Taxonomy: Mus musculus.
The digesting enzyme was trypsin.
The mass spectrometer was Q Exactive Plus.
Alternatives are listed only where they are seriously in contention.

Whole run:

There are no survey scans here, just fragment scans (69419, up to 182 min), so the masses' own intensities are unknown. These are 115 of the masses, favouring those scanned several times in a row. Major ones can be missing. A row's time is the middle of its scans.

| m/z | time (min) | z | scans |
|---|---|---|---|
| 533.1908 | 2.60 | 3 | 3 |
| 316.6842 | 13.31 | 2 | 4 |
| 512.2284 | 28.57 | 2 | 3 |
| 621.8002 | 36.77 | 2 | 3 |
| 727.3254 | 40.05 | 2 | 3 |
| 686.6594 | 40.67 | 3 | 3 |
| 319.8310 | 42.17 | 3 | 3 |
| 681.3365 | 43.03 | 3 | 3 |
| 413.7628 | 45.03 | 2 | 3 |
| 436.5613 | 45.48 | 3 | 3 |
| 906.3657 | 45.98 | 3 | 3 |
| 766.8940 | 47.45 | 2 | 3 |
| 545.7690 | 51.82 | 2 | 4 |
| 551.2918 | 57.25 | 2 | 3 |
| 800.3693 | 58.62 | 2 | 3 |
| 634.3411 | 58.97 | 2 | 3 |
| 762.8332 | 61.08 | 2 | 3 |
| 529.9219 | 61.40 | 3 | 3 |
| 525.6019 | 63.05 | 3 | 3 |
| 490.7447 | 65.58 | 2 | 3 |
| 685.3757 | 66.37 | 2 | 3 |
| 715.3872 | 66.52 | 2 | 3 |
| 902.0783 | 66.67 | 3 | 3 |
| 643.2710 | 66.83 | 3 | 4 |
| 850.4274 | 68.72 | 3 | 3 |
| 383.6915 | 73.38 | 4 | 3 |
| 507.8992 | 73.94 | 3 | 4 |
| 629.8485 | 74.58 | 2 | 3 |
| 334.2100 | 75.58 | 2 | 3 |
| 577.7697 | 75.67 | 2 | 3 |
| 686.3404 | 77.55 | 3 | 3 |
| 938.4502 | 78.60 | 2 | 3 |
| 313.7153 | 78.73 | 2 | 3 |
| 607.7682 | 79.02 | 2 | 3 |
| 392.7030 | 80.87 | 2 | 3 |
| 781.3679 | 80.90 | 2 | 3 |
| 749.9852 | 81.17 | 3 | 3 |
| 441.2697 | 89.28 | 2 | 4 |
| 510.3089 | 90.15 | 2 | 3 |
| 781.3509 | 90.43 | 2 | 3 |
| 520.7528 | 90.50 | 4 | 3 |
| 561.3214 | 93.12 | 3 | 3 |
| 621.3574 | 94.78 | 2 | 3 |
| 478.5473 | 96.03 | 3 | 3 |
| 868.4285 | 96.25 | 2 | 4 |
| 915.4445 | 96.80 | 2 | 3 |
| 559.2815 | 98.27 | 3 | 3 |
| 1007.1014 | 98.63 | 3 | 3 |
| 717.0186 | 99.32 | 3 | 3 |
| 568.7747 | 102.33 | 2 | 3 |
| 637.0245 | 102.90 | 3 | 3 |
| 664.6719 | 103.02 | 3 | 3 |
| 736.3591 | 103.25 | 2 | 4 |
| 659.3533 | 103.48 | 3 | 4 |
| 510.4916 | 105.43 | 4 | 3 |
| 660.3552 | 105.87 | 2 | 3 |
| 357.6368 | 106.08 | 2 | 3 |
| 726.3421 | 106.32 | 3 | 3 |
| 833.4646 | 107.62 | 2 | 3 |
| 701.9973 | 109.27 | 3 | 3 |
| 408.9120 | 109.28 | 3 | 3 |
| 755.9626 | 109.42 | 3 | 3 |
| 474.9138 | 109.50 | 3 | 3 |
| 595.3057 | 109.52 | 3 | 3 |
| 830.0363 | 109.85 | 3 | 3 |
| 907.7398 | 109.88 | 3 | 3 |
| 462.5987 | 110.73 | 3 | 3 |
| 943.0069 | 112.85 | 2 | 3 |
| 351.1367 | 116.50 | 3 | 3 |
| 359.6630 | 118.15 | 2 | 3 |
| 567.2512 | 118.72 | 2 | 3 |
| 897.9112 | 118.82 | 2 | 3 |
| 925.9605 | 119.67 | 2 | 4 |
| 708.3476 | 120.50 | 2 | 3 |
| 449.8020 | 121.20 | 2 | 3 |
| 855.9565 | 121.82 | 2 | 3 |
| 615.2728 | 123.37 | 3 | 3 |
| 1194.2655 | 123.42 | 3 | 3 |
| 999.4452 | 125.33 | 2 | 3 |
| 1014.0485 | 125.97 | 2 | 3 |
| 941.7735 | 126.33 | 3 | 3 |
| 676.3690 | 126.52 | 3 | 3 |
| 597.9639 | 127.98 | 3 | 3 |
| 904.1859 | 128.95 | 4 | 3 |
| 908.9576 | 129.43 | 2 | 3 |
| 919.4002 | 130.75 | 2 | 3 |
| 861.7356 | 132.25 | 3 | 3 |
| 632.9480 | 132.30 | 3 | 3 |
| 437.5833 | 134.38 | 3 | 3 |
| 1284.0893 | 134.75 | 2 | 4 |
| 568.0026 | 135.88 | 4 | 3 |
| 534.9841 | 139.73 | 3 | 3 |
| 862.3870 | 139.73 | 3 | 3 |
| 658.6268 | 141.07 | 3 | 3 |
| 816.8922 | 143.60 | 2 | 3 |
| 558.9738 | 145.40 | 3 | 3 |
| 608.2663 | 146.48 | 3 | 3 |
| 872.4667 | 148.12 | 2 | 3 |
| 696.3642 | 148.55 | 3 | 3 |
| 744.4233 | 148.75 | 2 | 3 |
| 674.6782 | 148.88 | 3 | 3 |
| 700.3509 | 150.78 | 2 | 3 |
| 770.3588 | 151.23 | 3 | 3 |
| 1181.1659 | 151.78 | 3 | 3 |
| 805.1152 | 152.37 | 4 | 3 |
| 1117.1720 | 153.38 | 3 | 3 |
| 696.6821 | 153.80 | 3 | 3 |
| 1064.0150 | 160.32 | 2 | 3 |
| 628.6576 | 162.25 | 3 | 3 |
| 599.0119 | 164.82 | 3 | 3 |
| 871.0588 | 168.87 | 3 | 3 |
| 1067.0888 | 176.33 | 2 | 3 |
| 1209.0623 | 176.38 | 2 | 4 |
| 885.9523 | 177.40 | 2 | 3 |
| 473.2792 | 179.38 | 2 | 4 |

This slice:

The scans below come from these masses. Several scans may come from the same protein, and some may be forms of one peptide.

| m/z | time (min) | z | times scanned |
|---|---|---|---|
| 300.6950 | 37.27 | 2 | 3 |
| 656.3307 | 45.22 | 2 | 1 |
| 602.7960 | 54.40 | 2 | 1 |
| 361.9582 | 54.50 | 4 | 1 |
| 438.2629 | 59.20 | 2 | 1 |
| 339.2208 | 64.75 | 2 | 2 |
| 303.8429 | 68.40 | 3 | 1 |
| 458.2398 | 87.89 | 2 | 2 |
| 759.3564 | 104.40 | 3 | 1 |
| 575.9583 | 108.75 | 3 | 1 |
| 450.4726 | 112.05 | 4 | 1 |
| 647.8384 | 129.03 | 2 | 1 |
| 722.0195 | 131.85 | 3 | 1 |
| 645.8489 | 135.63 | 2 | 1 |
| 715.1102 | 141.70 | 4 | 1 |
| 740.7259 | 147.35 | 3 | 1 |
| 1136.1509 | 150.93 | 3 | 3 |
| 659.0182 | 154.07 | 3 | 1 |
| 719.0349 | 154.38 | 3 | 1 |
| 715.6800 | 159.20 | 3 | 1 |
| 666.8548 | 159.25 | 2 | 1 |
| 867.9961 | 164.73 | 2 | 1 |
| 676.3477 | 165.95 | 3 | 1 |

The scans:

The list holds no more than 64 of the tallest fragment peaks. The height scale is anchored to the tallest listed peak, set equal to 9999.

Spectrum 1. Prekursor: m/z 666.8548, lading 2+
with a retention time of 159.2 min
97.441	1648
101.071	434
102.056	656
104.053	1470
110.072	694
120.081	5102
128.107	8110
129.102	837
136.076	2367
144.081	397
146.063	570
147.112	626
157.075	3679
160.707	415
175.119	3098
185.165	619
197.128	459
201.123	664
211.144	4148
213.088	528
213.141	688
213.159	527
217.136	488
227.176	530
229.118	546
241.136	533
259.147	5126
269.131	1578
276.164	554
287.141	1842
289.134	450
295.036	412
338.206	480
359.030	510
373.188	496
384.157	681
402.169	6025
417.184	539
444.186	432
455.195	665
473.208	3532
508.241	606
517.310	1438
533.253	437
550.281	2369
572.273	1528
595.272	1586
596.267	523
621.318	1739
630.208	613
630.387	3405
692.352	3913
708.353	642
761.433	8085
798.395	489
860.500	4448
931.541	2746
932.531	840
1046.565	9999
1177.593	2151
Peak assignments:
175.12 y1
276.16 y2
517.31 y4
630.39 y5
761.43 y6
860.50 y7
931.54 y8
1046.57 y9
1177.59 y10
287.14 b2
402.17 b3
473.21 b4
572.27 b5
269.13 b2-H2O
384.16 b3-H2O
455.20 b4-H2O
798.40 b7-H2O
128.11 a1
259.15 a2
373.19 int(MLQ)
101.07 imm(Q)
104.05 imm(M)
Proposed peptide: [Acetyl]-LMDAVMLQLTR
Reliability: good, 85%
Other candidates: nothing close
Source protein: Protein rogdi homolog (Rogdi, Q3TDK6)

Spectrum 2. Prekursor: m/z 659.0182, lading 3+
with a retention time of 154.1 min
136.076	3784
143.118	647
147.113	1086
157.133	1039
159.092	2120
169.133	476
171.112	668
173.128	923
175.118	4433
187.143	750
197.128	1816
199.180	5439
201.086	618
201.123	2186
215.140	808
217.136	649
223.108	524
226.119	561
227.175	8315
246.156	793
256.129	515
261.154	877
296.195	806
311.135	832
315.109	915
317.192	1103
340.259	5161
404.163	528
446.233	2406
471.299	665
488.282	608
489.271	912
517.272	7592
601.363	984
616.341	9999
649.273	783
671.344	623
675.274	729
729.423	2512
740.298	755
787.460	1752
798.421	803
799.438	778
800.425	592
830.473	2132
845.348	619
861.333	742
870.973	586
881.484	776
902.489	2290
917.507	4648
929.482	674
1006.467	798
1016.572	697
Peak assignments:
175.12 y1
246.16 y2
317.19 y3
446.23 y4
517.27 y5
616.34 y6
729.42 y7
830.47 y8
917.51 y9
1016.57 y10
227.18 b2
340.26 b3
471.30 b4
199.18 a2
143.12 int(VA-CO)
171.11 int(VA)
187.14 int(TL-CO)
197.13 int(TL-H2O)
201.09 int(AE)
215.14 int(TL)
315.11 int(PGC[Carbamidomethyl])
Proposed peptide: IILMPGC[Carbamidomethyl]SSVSTLVAEAAR
Reliability: firm, 99%
Other candidates: nothing close
Source protein: Gamma-aminobutyric acid type B receptor subunit 1 (Gabbr1, Q9WV18)

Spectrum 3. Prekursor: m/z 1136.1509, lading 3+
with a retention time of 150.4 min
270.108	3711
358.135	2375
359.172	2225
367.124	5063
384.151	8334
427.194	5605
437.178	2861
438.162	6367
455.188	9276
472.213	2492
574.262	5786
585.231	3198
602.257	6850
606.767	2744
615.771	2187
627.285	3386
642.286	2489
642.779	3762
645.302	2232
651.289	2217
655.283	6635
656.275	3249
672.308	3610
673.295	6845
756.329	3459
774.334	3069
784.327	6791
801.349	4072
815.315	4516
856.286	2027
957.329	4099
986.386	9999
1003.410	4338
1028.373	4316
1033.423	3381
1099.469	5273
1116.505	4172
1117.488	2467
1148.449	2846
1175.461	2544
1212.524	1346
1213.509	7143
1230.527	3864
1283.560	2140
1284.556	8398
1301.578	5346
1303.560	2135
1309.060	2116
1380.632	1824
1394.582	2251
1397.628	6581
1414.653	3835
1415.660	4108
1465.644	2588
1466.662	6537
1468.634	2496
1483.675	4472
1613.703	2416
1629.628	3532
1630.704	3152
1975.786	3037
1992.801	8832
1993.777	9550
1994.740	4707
Peak assignments:
1992.80 y19
1303.56 y25 2+
672.31 b6
801.35 b7
1003.41 b9
1116.51 b10
1230.53 b11
615.77 b11 2+
1301.58 b12
651.29 b12 2+
1414.65 b13
1630.70 y31-H2O 2+
359.17 b3-H2O
655.28 b6-NH3
784.33 b7-NH3
986.39 b9-NH3
1099.47 b10-NH3
1212.52 b11-H2O
1213.51 b11-NH3
606.77 b11-H2O 2+
1283.56 b12-H2O
1284.56 b12-NH3
642.29 b12-H2O 2+
642.78 b12-NH3 2+
1397.63 b13-NH3
1415.66 b13 13C
Proposed peptide: QTFTGHESDINAICFFPNGEAICTGSDDASCR
Reliability: tentative, 60%
Other candidates: nothing close
Source protein: Guanine nucleotide-binding protein G(I)/G(S)/G(T) subunit beta-3 (Gnb3, Q61011), if the peptide is right

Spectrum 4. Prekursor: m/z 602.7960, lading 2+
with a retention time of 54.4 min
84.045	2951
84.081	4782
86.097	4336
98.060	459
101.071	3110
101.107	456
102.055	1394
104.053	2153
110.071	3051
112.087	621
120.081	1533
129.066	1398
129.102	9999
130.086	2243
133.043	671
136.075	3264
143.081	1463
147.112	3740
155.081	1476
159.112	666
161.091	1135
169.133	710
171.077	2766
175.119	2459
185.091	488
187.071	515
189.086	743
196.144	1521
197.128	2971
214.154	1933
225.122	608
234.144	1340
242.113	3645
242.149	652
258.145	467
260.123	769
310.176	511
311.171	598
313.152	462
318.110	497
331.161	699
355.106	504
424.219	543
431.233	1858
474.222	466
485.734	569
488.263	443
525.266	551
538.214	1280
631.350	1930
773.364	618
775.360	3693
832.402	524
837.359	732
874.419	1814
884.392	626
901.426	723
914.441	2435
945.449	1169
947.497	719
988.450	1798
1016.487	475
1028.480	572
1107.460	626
Peak assignments:
147.11 y1
310.18 y2
424.22 y3
525.27 y4
775.36 y6
874.42 y7
945.45 y8
1016.49 y9
189.09 b2
260.12 b3
331.16 b4
129.10 y1-H2O
130.09 y1-NH3
171.08 b2-H2O
242.11 b3-H2O
313.15 b4-H2O
161.09 a2
242.15 int(AAV)
258.15 int(AVS)
84.08 imm(K-NH3)
101.11 imm(K)
136.08 imm(Y)
Proposed peptide: STAAVSYTNYK
Reliability: firm, 99%
Other candidates: nothing close
Source protein: Disks large-associated protein 2 (Dlgap2, Q8BJ42)

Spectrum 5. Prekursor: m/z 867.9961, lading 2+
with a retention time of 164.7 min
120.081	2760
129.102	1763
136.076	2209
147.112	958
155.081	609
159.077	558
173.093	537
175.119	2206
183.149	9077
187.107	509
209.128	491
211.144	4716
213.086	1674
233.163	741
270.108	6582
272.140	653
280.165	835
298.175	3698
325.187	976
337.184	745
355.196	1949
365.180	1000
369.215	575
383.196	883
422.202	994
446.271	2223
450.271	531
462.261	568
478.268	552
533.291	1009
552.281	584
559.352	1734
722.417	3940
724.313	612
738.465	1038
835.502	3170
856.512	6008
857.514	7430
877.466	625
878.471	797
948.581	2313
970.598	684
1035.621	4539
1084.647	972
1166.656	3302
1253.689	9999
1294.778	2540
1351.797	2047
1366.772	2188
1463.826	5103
Peak assignments:
175.12 y1
446.27 y4
559.35 y5
722.42 y6
835.50 y7
948.58 y8
1035.62 y9
1166.66 y10
1253.69 y11
1366.77 y12
1463.83 y13
159.08 b2
369.22 b4
280.17 int(PIS-H2O)
298.18 int(PIS)
136.08 imm(Y)
Proposed peptide: TGIPISMSLLYLTVAR
Reliability: firm, 99%
Other candidates: nothing close
Source protein: F-box only protein 21 (Fbxo21, Q8VDH1)

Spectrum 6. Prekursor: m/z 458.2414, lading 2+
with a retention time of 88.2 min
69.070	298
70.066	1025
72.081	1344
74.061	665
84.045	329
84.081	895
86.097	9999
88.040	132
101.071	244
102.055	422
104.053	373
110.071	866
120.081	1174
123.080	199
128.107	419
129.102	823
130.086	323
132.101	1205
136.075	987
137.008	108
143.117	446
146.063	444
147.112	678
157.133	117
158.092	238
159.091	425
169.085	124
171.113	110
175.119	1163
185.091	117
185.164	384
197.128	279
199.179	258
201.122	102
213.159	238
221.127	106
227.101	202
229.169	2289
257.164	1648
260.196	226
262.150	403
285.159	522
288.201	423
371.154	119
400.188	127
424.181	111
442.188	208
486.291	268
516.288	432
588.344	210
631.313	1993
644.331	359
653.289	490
Peak assignments:
132.10 y1
185.09 b2
371.15 b4
442.19 b5
424.18 b5-H2O
653.29 b8-H2O
70.07 imm(P)
74.06 imm(T)
86.10 imm(L/I)
88.04 imm(D)
Proposed peptide: SPDAAGATIL
Reliability: tentative, 55%
Other candidates: nothing close
Source protein: Glutathione hydrolase 7 (Ggt7, Q99JP7), if the peptide is right

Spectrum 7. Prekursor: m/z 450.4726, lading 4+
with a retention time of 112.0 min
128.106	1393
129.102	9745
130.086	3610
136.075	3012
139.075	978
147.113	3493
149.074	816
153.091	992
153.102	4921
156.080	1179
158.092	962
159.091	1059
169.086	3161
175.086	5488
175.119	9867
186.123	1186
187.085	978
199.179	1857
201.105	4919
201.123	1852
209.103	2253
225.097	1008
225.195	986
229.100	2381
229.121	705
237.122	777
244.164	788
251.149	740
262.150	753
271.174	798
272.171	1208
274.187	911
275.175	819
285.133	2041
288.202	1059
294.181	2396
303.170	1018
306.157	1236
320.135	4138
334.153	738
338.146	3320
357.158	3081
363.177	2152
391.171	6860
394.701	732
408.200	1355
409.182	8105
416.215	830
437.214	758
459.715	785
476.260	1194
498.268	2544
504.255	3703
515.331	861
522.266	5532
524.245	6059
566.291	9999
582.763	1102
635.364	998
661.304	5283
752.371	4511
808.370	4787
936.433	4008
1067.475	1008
Peak assignments:
175.12 y1
437.21 y3
524.25 y4
661.30 y5
808.37 y6
936.43 y7
1067.48 y8
582.76 y9 2+
338.15 b3
409.18 b4
522.27 b5
158.09 y1-NH3
459.72 y7-H2O 2+
320.14 b3-H2O
391.17 b4-H2O
504.26 b5-H2O
357.16 int(PMQ)
Proposed peptide: EAHAILPMQFHSFDR
Reliability: firm, 99%
Other candidates: nothing close
Source protein: Neurobeachin (Nbea, Q9EPN1)

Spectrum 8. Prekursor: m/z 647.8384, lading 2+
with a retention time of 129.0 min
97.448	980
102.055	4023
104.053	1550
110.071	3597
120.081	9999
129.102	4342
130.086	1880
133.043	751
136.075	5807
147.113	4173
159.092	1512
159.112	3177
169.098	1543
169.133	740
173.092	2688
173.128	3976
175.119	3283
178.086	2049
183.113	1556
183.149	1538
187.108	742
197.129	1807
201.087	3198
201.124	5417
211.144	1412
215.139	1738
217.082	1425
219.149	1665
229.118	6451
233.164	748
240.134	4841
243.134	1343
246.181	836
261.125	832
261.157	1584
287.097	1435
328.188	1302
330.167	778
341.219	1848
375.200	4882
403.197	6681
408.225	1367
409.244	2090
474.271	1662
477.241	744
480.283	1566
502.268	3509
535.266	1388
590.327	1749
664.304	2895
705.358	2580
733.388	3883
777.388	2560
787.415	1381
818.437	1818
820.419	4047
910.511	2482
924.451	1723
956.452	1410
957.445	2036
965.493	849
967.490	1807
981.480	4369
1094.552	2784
Peak assignments:
175.12 y1
965.49 y8
1094.55 y9
201.12 b2
330.17 b3
477.24 b4
590.33 b5
705.36 b6
818.44 b7
183.11 b2-H2O
173.13 a2
102.06 imm(E)
120.08 imm(F)
Proposed peptide: SLEFLDLSTNR
Reliability: fair, 80%
Other candidates: nothing close
Source protein: Leucine-rich repeat transmembrane neuronal protein 2 (Lrrtm2, Q8BGA3), if the peptide is right

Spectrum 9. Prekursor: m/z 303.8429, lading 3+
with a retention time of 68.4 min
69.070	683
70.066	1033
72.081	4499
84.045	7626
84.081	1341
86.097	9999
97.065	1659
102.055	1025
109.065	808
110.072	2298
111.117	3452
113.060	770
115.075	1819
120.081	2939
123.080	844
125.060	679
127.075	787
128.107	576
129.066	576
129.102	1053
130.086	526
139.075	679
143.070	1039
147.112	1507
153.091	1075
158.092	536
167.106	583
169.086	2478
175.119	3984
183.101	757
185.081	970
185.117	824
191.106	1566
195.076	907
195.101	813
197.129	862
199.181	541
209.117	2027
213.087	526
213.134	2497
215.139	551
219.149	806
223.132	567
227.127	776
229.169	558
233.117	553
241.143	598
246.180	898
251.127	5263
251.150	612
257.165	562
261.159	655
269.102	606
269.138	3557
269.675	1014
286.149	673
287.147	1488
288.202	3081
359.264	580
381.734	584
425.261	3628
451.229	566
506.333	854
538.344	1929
Peak assignments:
175.12 y1
288.20 y2
425.26 y3
213.13 y3 2+
538.34 y4
269.68 y4 2+
158.09 y1-NH3
381.73 y6-H2O 2+
102.06 a1
84.05 imm(E-H2O)
86.10 imm(L/I)
110.07 imm(H)
Proposed peptide: EEILHLR
Reliability: firm, 98%
Other candidates: nothing close
Source protein: Huntingtin-associated protein 1 (Hap1, O35668)

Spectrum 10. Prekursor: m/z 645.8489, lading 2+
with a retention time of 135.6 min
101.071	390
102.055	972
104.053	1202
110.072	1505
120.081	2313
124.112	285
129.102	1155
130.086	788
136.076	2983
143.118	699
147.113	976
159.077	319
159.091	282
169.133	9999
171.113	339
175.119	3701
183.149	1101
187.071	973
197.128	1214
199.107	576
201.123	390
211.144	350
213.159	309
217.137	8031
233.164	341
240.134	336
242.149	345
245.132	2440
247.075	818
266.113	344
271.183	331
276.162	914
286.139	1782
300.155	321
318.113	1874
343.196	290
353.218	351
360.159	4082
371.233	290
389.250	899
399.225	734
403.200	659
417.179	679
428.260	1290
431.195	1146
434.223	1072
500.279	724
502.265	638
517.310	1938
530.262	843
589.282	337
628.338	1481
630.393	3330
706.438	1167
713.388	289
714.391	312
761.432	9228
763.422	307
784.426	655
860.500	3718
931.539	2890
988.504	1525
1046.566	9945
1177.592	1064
Against scan 1, this peptide measures about 42.01 Da lighter. Shared peaks include scan 1's y1, y4, y5, y6, y7, y8 and y9. Shifted by that mass: scan 1's b2 to 245.13, b3 to 360.16, b4 to 431.20, b5 to 530.26.
Peak assignments:
175.12 y1
389.25 y3
517.31 y4
630.39 y5
761.43 y6
860.50 y7
931.54 y8
1046.57 y9
245.13 b2
360.16 b3
431.20 b4
530.26 b5
500.28 y4-NH3
217.14 a2
403.20 a4
502.27 a5
143.12 int(AV-CO)
159.08 int(DA-CO)
171.11 int(AV)
187.07 int(DA)
242.15 int(LQ)
247.08 int(MD)
286.14 int(DAV)
318.11 int(MDA)
343.20 int(QLT)
417.18 int(MDAV)
101.07 imm(Q)
104.05 imm(M)
Proposed peptide: LMDAVMLQLTR
Reliability: firm, 99%
Other candidates: nothing close
Source protein: Protein rogdi homolog (Rogdi, Q3TDK6)

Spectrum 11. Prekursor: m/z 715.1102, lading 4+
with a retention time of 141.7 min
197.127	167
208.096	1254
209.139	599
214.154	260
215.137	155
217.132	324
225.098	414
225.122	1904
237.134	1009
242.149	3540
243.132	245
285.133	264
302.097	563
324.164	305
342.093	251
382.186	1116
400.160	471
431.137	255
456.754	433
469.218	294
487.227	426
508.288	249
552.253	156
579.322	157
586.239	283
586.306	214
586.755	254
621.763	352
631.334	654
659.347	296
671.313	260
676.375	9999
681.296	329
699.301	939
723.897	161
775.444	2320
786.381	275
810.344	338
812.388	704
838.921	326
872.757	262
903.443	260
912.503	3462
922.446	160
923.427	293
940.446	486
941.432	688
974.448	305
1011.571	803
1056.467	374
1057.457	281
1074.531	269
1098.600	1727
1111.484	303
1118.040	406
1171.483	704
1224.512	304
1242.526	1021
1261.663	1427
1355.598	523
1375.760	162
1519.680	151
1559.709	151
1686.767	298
Peak assignments:
508.29 y4
579.32 y5
676.38 y6
775.44 y7
912.50 y8
456.75 y8 2+
1011.57 y9
1098.60 y10
1261.66 y11
631.33 y11 2+
1074.53 y19 2+
1118.04 y20 2+
872.76 y23 3+
242.15 b2
940.45 b8
659.35 y6-NH3
225.12 b2-NH3
922.45 b8-H2O
923.43 b8-NH3
214.15 a2
197.13 int(VP)
209.14 int(VH-CO)
215.14 int(EL-CO)
225.10 int(HS)
237.13 int(VH)
243.13 int(EL)
285.13 int(FH)
302.10 int(DDA)
324.16 int(SVH)
382.19 int(PFH)
431.14 int(EDDA)
469.22 int(PFHS)
487.23 int(YSVH)
Proposed peptide: LQPFHSTELEDDAIYSVHVPAGLYR
Reliability: firm, 99%
Other candidates: nothing close
Source protein: ARF GTPase-activating protein GIT1 (Git1, Q68FF6)

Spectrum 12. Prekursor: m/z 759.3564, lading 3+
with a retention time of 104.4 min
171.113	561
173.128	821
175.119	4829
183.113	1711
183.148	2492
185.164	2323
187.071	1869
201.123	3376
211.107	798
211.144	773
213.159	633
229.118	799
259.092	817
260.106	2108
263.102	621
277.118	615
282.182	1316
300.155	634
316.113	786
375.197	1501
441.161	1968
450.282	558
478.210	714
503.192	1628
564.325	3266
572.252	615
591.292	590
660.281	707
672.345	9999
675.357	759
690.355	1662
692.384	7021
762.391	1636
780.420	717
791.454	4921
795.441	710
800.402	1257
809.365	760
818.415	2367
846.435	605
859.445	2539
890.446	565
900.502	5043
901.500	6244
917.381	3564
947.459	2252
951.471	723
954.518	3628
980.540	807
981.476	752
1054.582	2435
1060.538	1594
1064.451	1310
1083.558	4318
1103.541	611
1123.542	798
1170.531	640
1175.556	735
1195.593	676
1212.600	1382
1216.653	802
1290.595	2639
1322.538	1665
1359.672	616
Peak assignments:
175.12 y1
450.28 y3
564.33 y4
692.38 y5
791.45 y6
954.52 y7
1083.56 y8
1212.60 y9
1359.67 y10
187.07 b2
316.11 b3
660.28 b6
917.38 b8
1064.45 b9
1322.54 b11
675.36 y5-NH3
Proposed peptide: ADETKDEQFEEYVQNFKR
Reliability: firm, 99%
Other candidates: nothing close
Source protein: Amphiphysin (Amph, Q7TQF7)

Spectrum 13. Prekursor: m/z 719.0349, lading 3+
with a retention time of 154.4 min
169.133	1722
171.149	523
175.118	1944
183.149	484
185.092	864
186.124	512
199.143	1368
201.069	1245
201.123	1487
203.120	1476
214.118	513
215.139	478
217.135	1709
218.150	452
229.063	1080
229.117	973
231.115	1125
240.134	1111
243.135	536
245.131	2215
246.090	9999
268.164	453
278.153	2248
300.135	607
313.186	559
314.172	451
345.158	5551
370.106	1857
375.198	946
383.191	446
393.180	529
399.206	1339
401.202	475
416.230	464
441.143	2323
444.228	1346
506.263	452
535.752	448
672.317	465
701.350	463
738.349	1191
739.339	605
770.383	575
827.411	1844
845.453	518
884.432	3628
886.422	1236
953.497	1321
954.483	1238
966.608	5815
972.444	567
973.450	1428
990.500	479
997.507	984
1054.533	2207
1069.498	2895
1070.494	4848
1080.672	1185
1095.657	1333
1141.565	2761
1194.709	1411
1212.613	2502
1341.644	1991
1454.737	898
Peak assignments:
278.15 y2
393.18 y3
506.26 y4
827.41 y7
884.43 y8
997.51 y9
1054.53 y10
1141.57 y11
1212.61 y12
1341.64 y13
1454.74 y14
246.09 b2
345.16 b3
444.23 b4
229.06 b2-NH3
416.23 a4
268.16 int(LGP)
313.19 int(NVV)
314.17 int(ALE)
401.20 int(SALE)
Proposed peptide: MNVVVSALEASGLGPSHLDMK
Reliability: firm, 99%
Other candidates: nothing close
Source protein: Huntingtin-associated protein 1 (Hap1, O35668)

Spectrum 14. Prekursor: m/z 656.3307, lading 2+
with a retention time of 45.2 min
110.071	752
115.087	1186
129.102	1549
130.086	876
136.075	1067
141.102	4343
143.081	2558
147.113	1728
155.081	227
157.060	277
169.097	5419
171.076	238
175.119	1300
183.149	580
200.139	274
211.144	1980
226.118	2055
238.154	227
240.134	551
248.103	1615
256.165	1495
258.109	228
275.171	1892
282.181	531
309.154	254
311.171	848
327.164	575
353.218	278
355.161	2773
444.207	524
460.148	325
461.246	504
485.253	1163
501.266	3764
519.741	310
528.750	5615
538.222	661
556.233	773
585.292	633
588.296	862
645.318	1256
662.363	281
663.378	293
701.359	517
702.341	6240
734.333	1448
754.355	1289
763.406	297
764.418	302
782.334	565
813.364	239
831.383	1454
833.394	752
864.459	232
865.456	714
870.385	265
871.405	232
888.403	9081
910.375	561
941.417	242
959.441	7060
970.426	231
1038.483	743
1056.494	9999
Peak assignments:
147.11 y1
275.17 y3
501.27 y5
588.30 y6
645.32 y7
702.34 y8
831.38 y9
888.40 y10
959.44 y11
1056.49 y12
528.75 y12 2+
585.29 y13 2+
143.08 b2
256.17 b3
353.22 b4
129.10 y1-H2O
130.09 y1-NH3
200.14 y2-H2O
813.36 y9-H2O
870.39 y10-H2O
1038.48 y12-H2O
519.74 y12-H2O 2+
238.15 b3-H2O
115.09 a2
141.10 int(PA-CO)
169.10 int(PA)
183.15 int(LP-CO)
211.14 int(LP)
226.12 int(PAG)
258.11 int(AGE)
282.18 int(ALP)
355.16 int(PAGE)
Proposed peptide: AALPAGEGGSPEGAK
Reliability: firm, 99%
Other candidates: nothing close
Source protein: Amphiphysin (Amph, Q7TQF7)

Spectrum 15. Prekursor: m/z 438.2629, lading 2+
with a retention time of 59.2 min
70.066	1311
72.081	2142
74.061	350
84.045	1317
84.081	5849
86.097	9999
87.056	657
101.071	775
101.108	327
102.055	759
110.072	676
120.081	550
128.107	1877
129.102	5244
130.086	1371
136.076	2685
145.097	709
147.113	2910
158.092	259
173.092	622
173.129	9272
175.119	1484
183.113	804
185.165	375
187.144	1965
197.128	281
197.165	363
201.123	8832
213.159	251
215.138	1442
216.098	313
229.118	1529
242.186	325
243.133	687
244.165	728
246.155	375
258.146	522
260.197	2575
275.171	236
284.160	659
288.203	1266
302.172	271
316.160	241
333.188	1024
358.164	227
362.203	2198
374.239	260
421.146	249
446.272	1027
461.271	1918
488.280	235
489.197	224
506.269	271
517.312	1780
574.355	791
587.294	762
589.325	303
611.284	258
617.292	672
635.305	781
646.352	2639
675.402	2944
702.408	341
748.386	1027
Peak assignments:
147.11 y1
275.17 y2
362.20 y3
461.27 y4
574.36 y5
675.40 y6
201.12 b2
302.17 b3
129.10 y1-H2O
130.09 y1-NH3
258.15 y2-NH3
183.11 b2-H2O
284.16 b3-H2O
173.13 a2
185.17 int(LV-CO)
187.14 int(LT-CO)
197.13 int(LT-H2O)
213.16 int(LV)
215.14 int(LT)
216.10 int(SQ)
72.08 imm(V)
74.06 imm(T)
84.05 imm(Q-NH3)
84.08 imm(K-NH3)
86.10 imm(L/I)
101.07 imm(Q)
101.11 imm(K)
Proposed peptide: SLTLVSQK
Reliability: firm, 99%
Other candidates: nothing close
Source protein: Large neutral amino acids transporter small subunit 2 (Slc7a8, Q9QXW9)

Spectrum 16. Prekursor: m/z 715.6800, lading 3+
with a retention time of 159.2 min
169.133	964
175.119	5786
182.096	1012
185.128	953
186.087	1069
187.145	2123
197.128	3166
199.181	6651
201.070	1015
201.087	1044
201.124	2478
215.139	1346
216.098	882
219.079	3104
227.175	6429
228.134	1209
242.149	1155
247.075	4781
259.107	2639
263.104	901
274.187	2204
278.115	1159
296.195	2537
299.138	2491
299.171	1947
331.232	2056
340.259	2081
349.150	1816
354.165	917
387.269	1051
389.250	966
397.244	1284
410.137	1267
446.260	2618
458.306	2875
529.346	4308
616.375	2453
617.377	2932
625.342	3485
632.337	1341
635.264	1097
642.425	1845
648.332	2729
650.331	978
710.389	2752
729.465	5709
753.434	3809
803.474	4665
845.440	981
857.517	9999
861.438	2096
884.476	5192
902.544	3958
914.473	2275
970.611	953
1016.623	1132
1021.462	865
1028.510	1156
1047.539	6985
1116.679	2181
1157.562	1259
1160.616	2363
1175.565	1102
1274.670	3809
Peak assignments:
175.12 y1
389.25 y3
616.38 y5
753.43 y6
884.48 y7
1047.54 y8
1160.62 y9
1274.67 y10
247.08 b2
410.14 b3
219.08 a2
299.17 int(NAL)
349.15 int(YNA)
Proposed peptide: MDYYNALNLYMHQVLTR
Reliability: firm, 99%
Other candidates: nothing close
Source protein: F-box only protein 21 (Fbxo21, Q8VDH1)

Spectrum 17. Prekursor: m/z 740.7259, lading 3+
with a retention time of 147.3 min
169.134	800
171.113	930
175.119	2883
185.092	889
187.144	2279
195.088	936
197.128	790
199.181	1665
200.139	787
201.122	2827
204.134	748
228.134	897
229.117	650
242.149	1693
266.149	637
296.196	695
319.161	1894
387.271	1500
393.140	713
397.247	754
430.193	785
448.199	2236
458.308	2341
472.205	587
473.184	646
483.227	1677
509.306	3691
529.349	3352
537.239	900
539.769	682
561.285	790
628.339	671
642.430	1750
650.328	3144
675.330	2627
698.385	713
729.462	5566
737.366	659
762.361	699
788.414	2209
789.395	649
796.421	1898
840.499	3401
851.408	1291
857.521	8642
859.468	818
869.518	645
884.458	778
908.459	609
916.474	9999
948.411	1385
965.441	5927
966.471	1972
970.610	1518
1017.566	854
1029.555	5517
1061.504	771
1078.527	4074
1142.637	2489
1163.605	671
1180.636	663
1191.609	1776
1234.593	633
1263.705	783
Peak assignments: no assignments
Proposed peptide: no confident match

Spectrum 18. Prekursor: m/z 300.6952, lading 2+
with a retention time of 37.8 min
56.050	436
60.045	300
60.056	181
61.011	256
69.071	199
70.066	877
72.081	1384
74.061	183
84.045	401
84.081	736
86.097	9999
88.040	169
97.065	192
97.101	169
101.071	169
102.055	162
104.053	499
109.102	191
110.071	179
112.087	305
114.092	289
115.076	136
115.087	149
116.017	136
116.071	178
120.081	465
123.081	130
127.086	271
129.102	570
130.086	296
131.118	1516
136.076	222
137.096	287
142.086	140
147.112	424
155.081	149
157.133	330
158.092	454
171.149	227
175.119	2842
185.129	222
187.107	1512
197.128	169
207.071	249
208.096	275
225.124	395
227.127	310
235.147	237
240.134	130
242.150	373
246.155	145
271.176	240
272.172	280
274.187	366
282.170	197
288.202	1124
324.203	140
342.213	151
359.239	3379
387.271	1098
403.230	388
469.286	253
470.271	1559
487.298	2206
Peak assignments: no assignments
Proposed peptide: unknown

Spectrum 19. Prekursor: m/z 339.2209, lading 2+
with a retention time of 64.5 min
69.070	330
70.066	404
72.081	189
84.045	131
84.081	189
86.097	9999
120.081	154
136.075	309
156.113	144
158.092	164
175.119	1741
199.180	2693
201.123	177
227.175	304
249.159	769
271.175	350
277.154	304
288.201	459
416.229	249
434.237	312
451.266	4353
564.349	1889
Peak assignments: no assignments
Proposed peptide: none found

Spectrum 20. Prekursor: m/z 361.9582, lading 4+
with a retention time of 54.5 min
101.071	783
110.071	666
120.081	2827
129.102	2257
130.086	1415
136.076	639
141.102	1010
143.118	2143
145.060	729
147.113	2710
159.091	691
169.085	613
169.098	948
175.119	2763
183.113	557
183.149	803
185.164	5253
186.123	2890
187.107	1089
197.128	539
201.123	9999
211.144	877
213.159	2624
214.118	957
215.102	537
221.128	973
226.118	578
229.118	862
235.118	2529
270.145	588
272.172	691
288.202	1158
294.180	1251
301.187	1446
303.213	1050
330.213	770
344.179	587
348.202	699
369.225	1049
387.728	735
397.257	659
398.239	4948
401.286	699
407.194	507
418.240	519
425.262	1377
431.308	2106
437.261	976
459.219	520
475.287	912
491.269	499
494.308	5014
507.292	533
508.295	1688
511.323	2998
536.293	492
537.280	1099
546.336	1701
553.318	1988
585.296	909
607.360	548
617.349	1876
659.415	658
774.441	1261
Peak assignments:
147.11 y1
303.21 y2
431.31 y3
546.34 y4
659.42 y5
330.21 y5 2+
774.44 y6
387.73 y6 2+
437.26 y7 2+
187.11 b2
459.22 b5
129.10 y1-H2O
130.09 y1-NH3
169.10 b2-H2O
226.12 b3-H2O
101.07 imm(Q)
Proposed peptide: VSGSQIVDIDKRK
Reliability: firm, 99%
Other candidates: nothing close
Source protein: Gamma-aminobutyric acid receptor-associated protein-like 2 (Gabarapl2, P60521)

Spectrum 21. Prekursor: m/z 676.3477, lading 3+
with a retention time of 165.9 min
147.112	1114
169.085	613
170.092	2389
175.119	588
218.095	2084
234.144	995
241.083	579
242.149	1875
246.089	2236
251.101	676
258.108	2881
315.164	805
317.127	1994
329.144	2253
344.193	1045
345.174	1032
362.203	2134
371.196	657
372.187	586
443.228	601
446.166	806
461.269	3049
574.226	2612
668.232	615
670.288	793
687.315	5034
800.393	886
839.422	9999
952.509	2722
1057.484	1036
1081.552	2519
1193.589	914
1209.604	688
Peak assignments: no assignments
Proposed peptide: unidentified

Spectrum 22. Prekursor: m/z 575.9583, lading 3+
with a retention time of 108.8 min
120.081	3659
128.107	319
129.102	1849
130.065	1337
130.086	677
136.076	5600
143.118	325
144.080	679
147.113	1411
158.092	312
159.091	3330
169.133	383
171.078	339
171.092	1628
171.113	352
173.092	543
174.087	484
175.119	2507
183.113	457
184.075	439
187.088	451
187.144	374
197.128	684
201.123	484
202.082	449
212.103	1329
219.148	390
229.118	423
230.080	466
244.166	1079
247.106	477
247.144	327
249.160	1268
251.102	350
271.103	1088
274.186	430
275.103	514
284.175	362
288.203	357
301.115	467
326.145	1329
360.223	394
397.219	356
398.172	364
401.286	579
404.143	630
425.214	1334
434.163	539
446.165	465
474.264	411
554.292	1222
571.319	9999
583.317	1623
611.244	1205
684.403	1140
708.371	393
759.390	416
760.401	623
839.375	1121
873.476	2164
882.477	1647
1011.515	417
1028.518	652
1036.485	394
Peak assignments: no assignments
Proposed peptide: not identified

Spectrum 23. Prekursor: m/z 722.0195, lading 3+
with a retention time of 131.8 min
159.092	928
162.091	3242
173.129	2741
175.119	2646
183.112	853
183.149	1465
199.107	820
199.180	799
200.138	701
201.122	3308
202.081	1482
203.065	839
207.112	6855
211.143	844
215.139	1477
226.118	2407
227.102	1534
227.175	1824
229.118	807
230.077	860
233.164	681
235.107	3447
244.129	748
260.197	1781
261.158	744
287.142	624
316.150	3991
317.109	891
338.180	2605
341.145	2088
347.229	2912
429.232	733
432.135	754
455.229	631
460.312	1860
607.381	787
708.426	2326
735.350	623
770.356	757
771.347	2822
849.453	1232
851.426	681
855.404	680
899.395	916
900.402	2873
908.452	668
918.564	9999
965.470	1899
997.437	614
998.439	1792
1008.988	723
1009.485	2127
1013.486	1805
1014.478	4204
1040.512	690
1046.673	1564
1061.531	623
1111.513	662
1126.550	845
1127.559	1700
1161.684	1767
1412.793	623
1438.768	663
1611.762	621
Peak assignments:
260.20 y2
347.23 y3
460.31 y4
607.38 y5
708.43 y6
918.56 y8
1161.68 y10
908.45 y16 2+
965.47 y17 2+
1008.99 y18 2+
235.11 b2
900.40 b16-H2O 2+
207.11 a2
317.11 int(SND)
432.14 int(SNDD)
Proposed peptide: FSNDDSSSYDKPITFLSLK
Reliability: firm, 99%
Other candidates: nothing close
Source protein: Ral GTPase-activating protein subunit beta (Ralgapb, Q8BQZ4)
Probable second peptide in the scan: SDLLLEGFNNYR (2+), giving y1 175.12, b2 203.07, b3 316.15, y2 338.18, b4 429.23, y6 770.36, y7 899.40

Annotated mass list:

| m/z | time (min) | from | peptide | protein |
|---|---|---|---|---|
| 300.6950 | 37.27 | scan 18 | unlabelled | - |
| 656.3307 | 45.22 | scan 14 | AALPAGEGGSPEGAK | Amph |
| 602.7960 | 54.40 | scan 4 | STAAVSYTNYK | Dlgap2 |
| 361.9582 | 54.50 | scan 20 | VSGSQIVDIDKRK | Gabarapl2 |
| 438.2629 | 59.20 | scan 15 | SLTLVSQK | Slc7a8 |
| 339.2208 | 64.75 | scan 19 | unlabelled | - |
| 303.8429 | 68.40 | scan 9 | EEILHLR | Hap1 |
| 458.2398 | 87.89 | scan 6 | SPDAAGATIL (uncertain) | Ggt7, if the peptide is right |
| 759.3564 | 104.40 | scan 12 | ADETKDEQFEEYVQNFKR | Amph |
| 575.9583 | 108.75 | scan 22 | unlabelled | - |
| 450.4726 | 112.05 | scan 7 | EAHAILPMQFHSFDR | Nbea |
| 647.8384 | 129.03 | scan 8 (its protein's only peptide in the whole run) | SLEFLDLSTNR (uncertain) | Lrrtm2, if the peptide is right (rests on one peptide) |
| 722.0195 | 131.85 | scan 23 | FSNDDSSSYDKPITFLSLK | Ralgapb |
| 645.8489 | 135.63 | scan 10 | LMDAVMLQLTR | Rogdi |
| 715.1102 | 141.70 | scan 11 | LQPFHSTELEDDAIYSVHVPAGLYR | Git1 |
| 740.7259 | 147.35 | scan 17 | unlabelled | - |
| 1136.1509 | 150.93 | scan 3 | QTFTGHESDINAICFFPNGEAICTGSDDASCR (uncertain) | Gnb3, if the peptide is right |
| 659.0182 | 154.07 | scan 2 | IILMPGC[Carbamidomethyl]SSVSTLVAEAAR | Gabbr1 |
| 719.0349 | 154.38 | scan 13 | MNVVVSALEASGLGPSHLDMK | Hap1 |
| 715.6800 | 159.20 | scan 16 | MDYYNALNLYMHQVLTR | Fbxo21 |
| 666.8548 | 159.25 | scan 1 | [Acetyl]-LMDAVMLQLTR | Rogdi |
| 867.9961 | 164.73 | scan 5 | TGIPISMSLLYLTVAR | Fbxo21 |
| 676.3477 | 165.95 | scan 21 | unlabelled | - |

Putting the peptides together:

- Scans 5 and 16: 2 peptides of F-box only protein 21 (Fbxo21, Q8VDH1). These scans cover residues 280-296 and 298-313 of its 627 residues.
- Scans 9 and 13: 2 peptides of Huntingtin-associated protein 1 (Hap1, O35668). These scans cover residues 193-199 and 532-552 of its 628 residues.
- Scans 12 and 14: 2 peptides of Amphiphysin (Amph, Q7TQF7). These scans cover residues 31-48 and 491-505 of its 686 residues.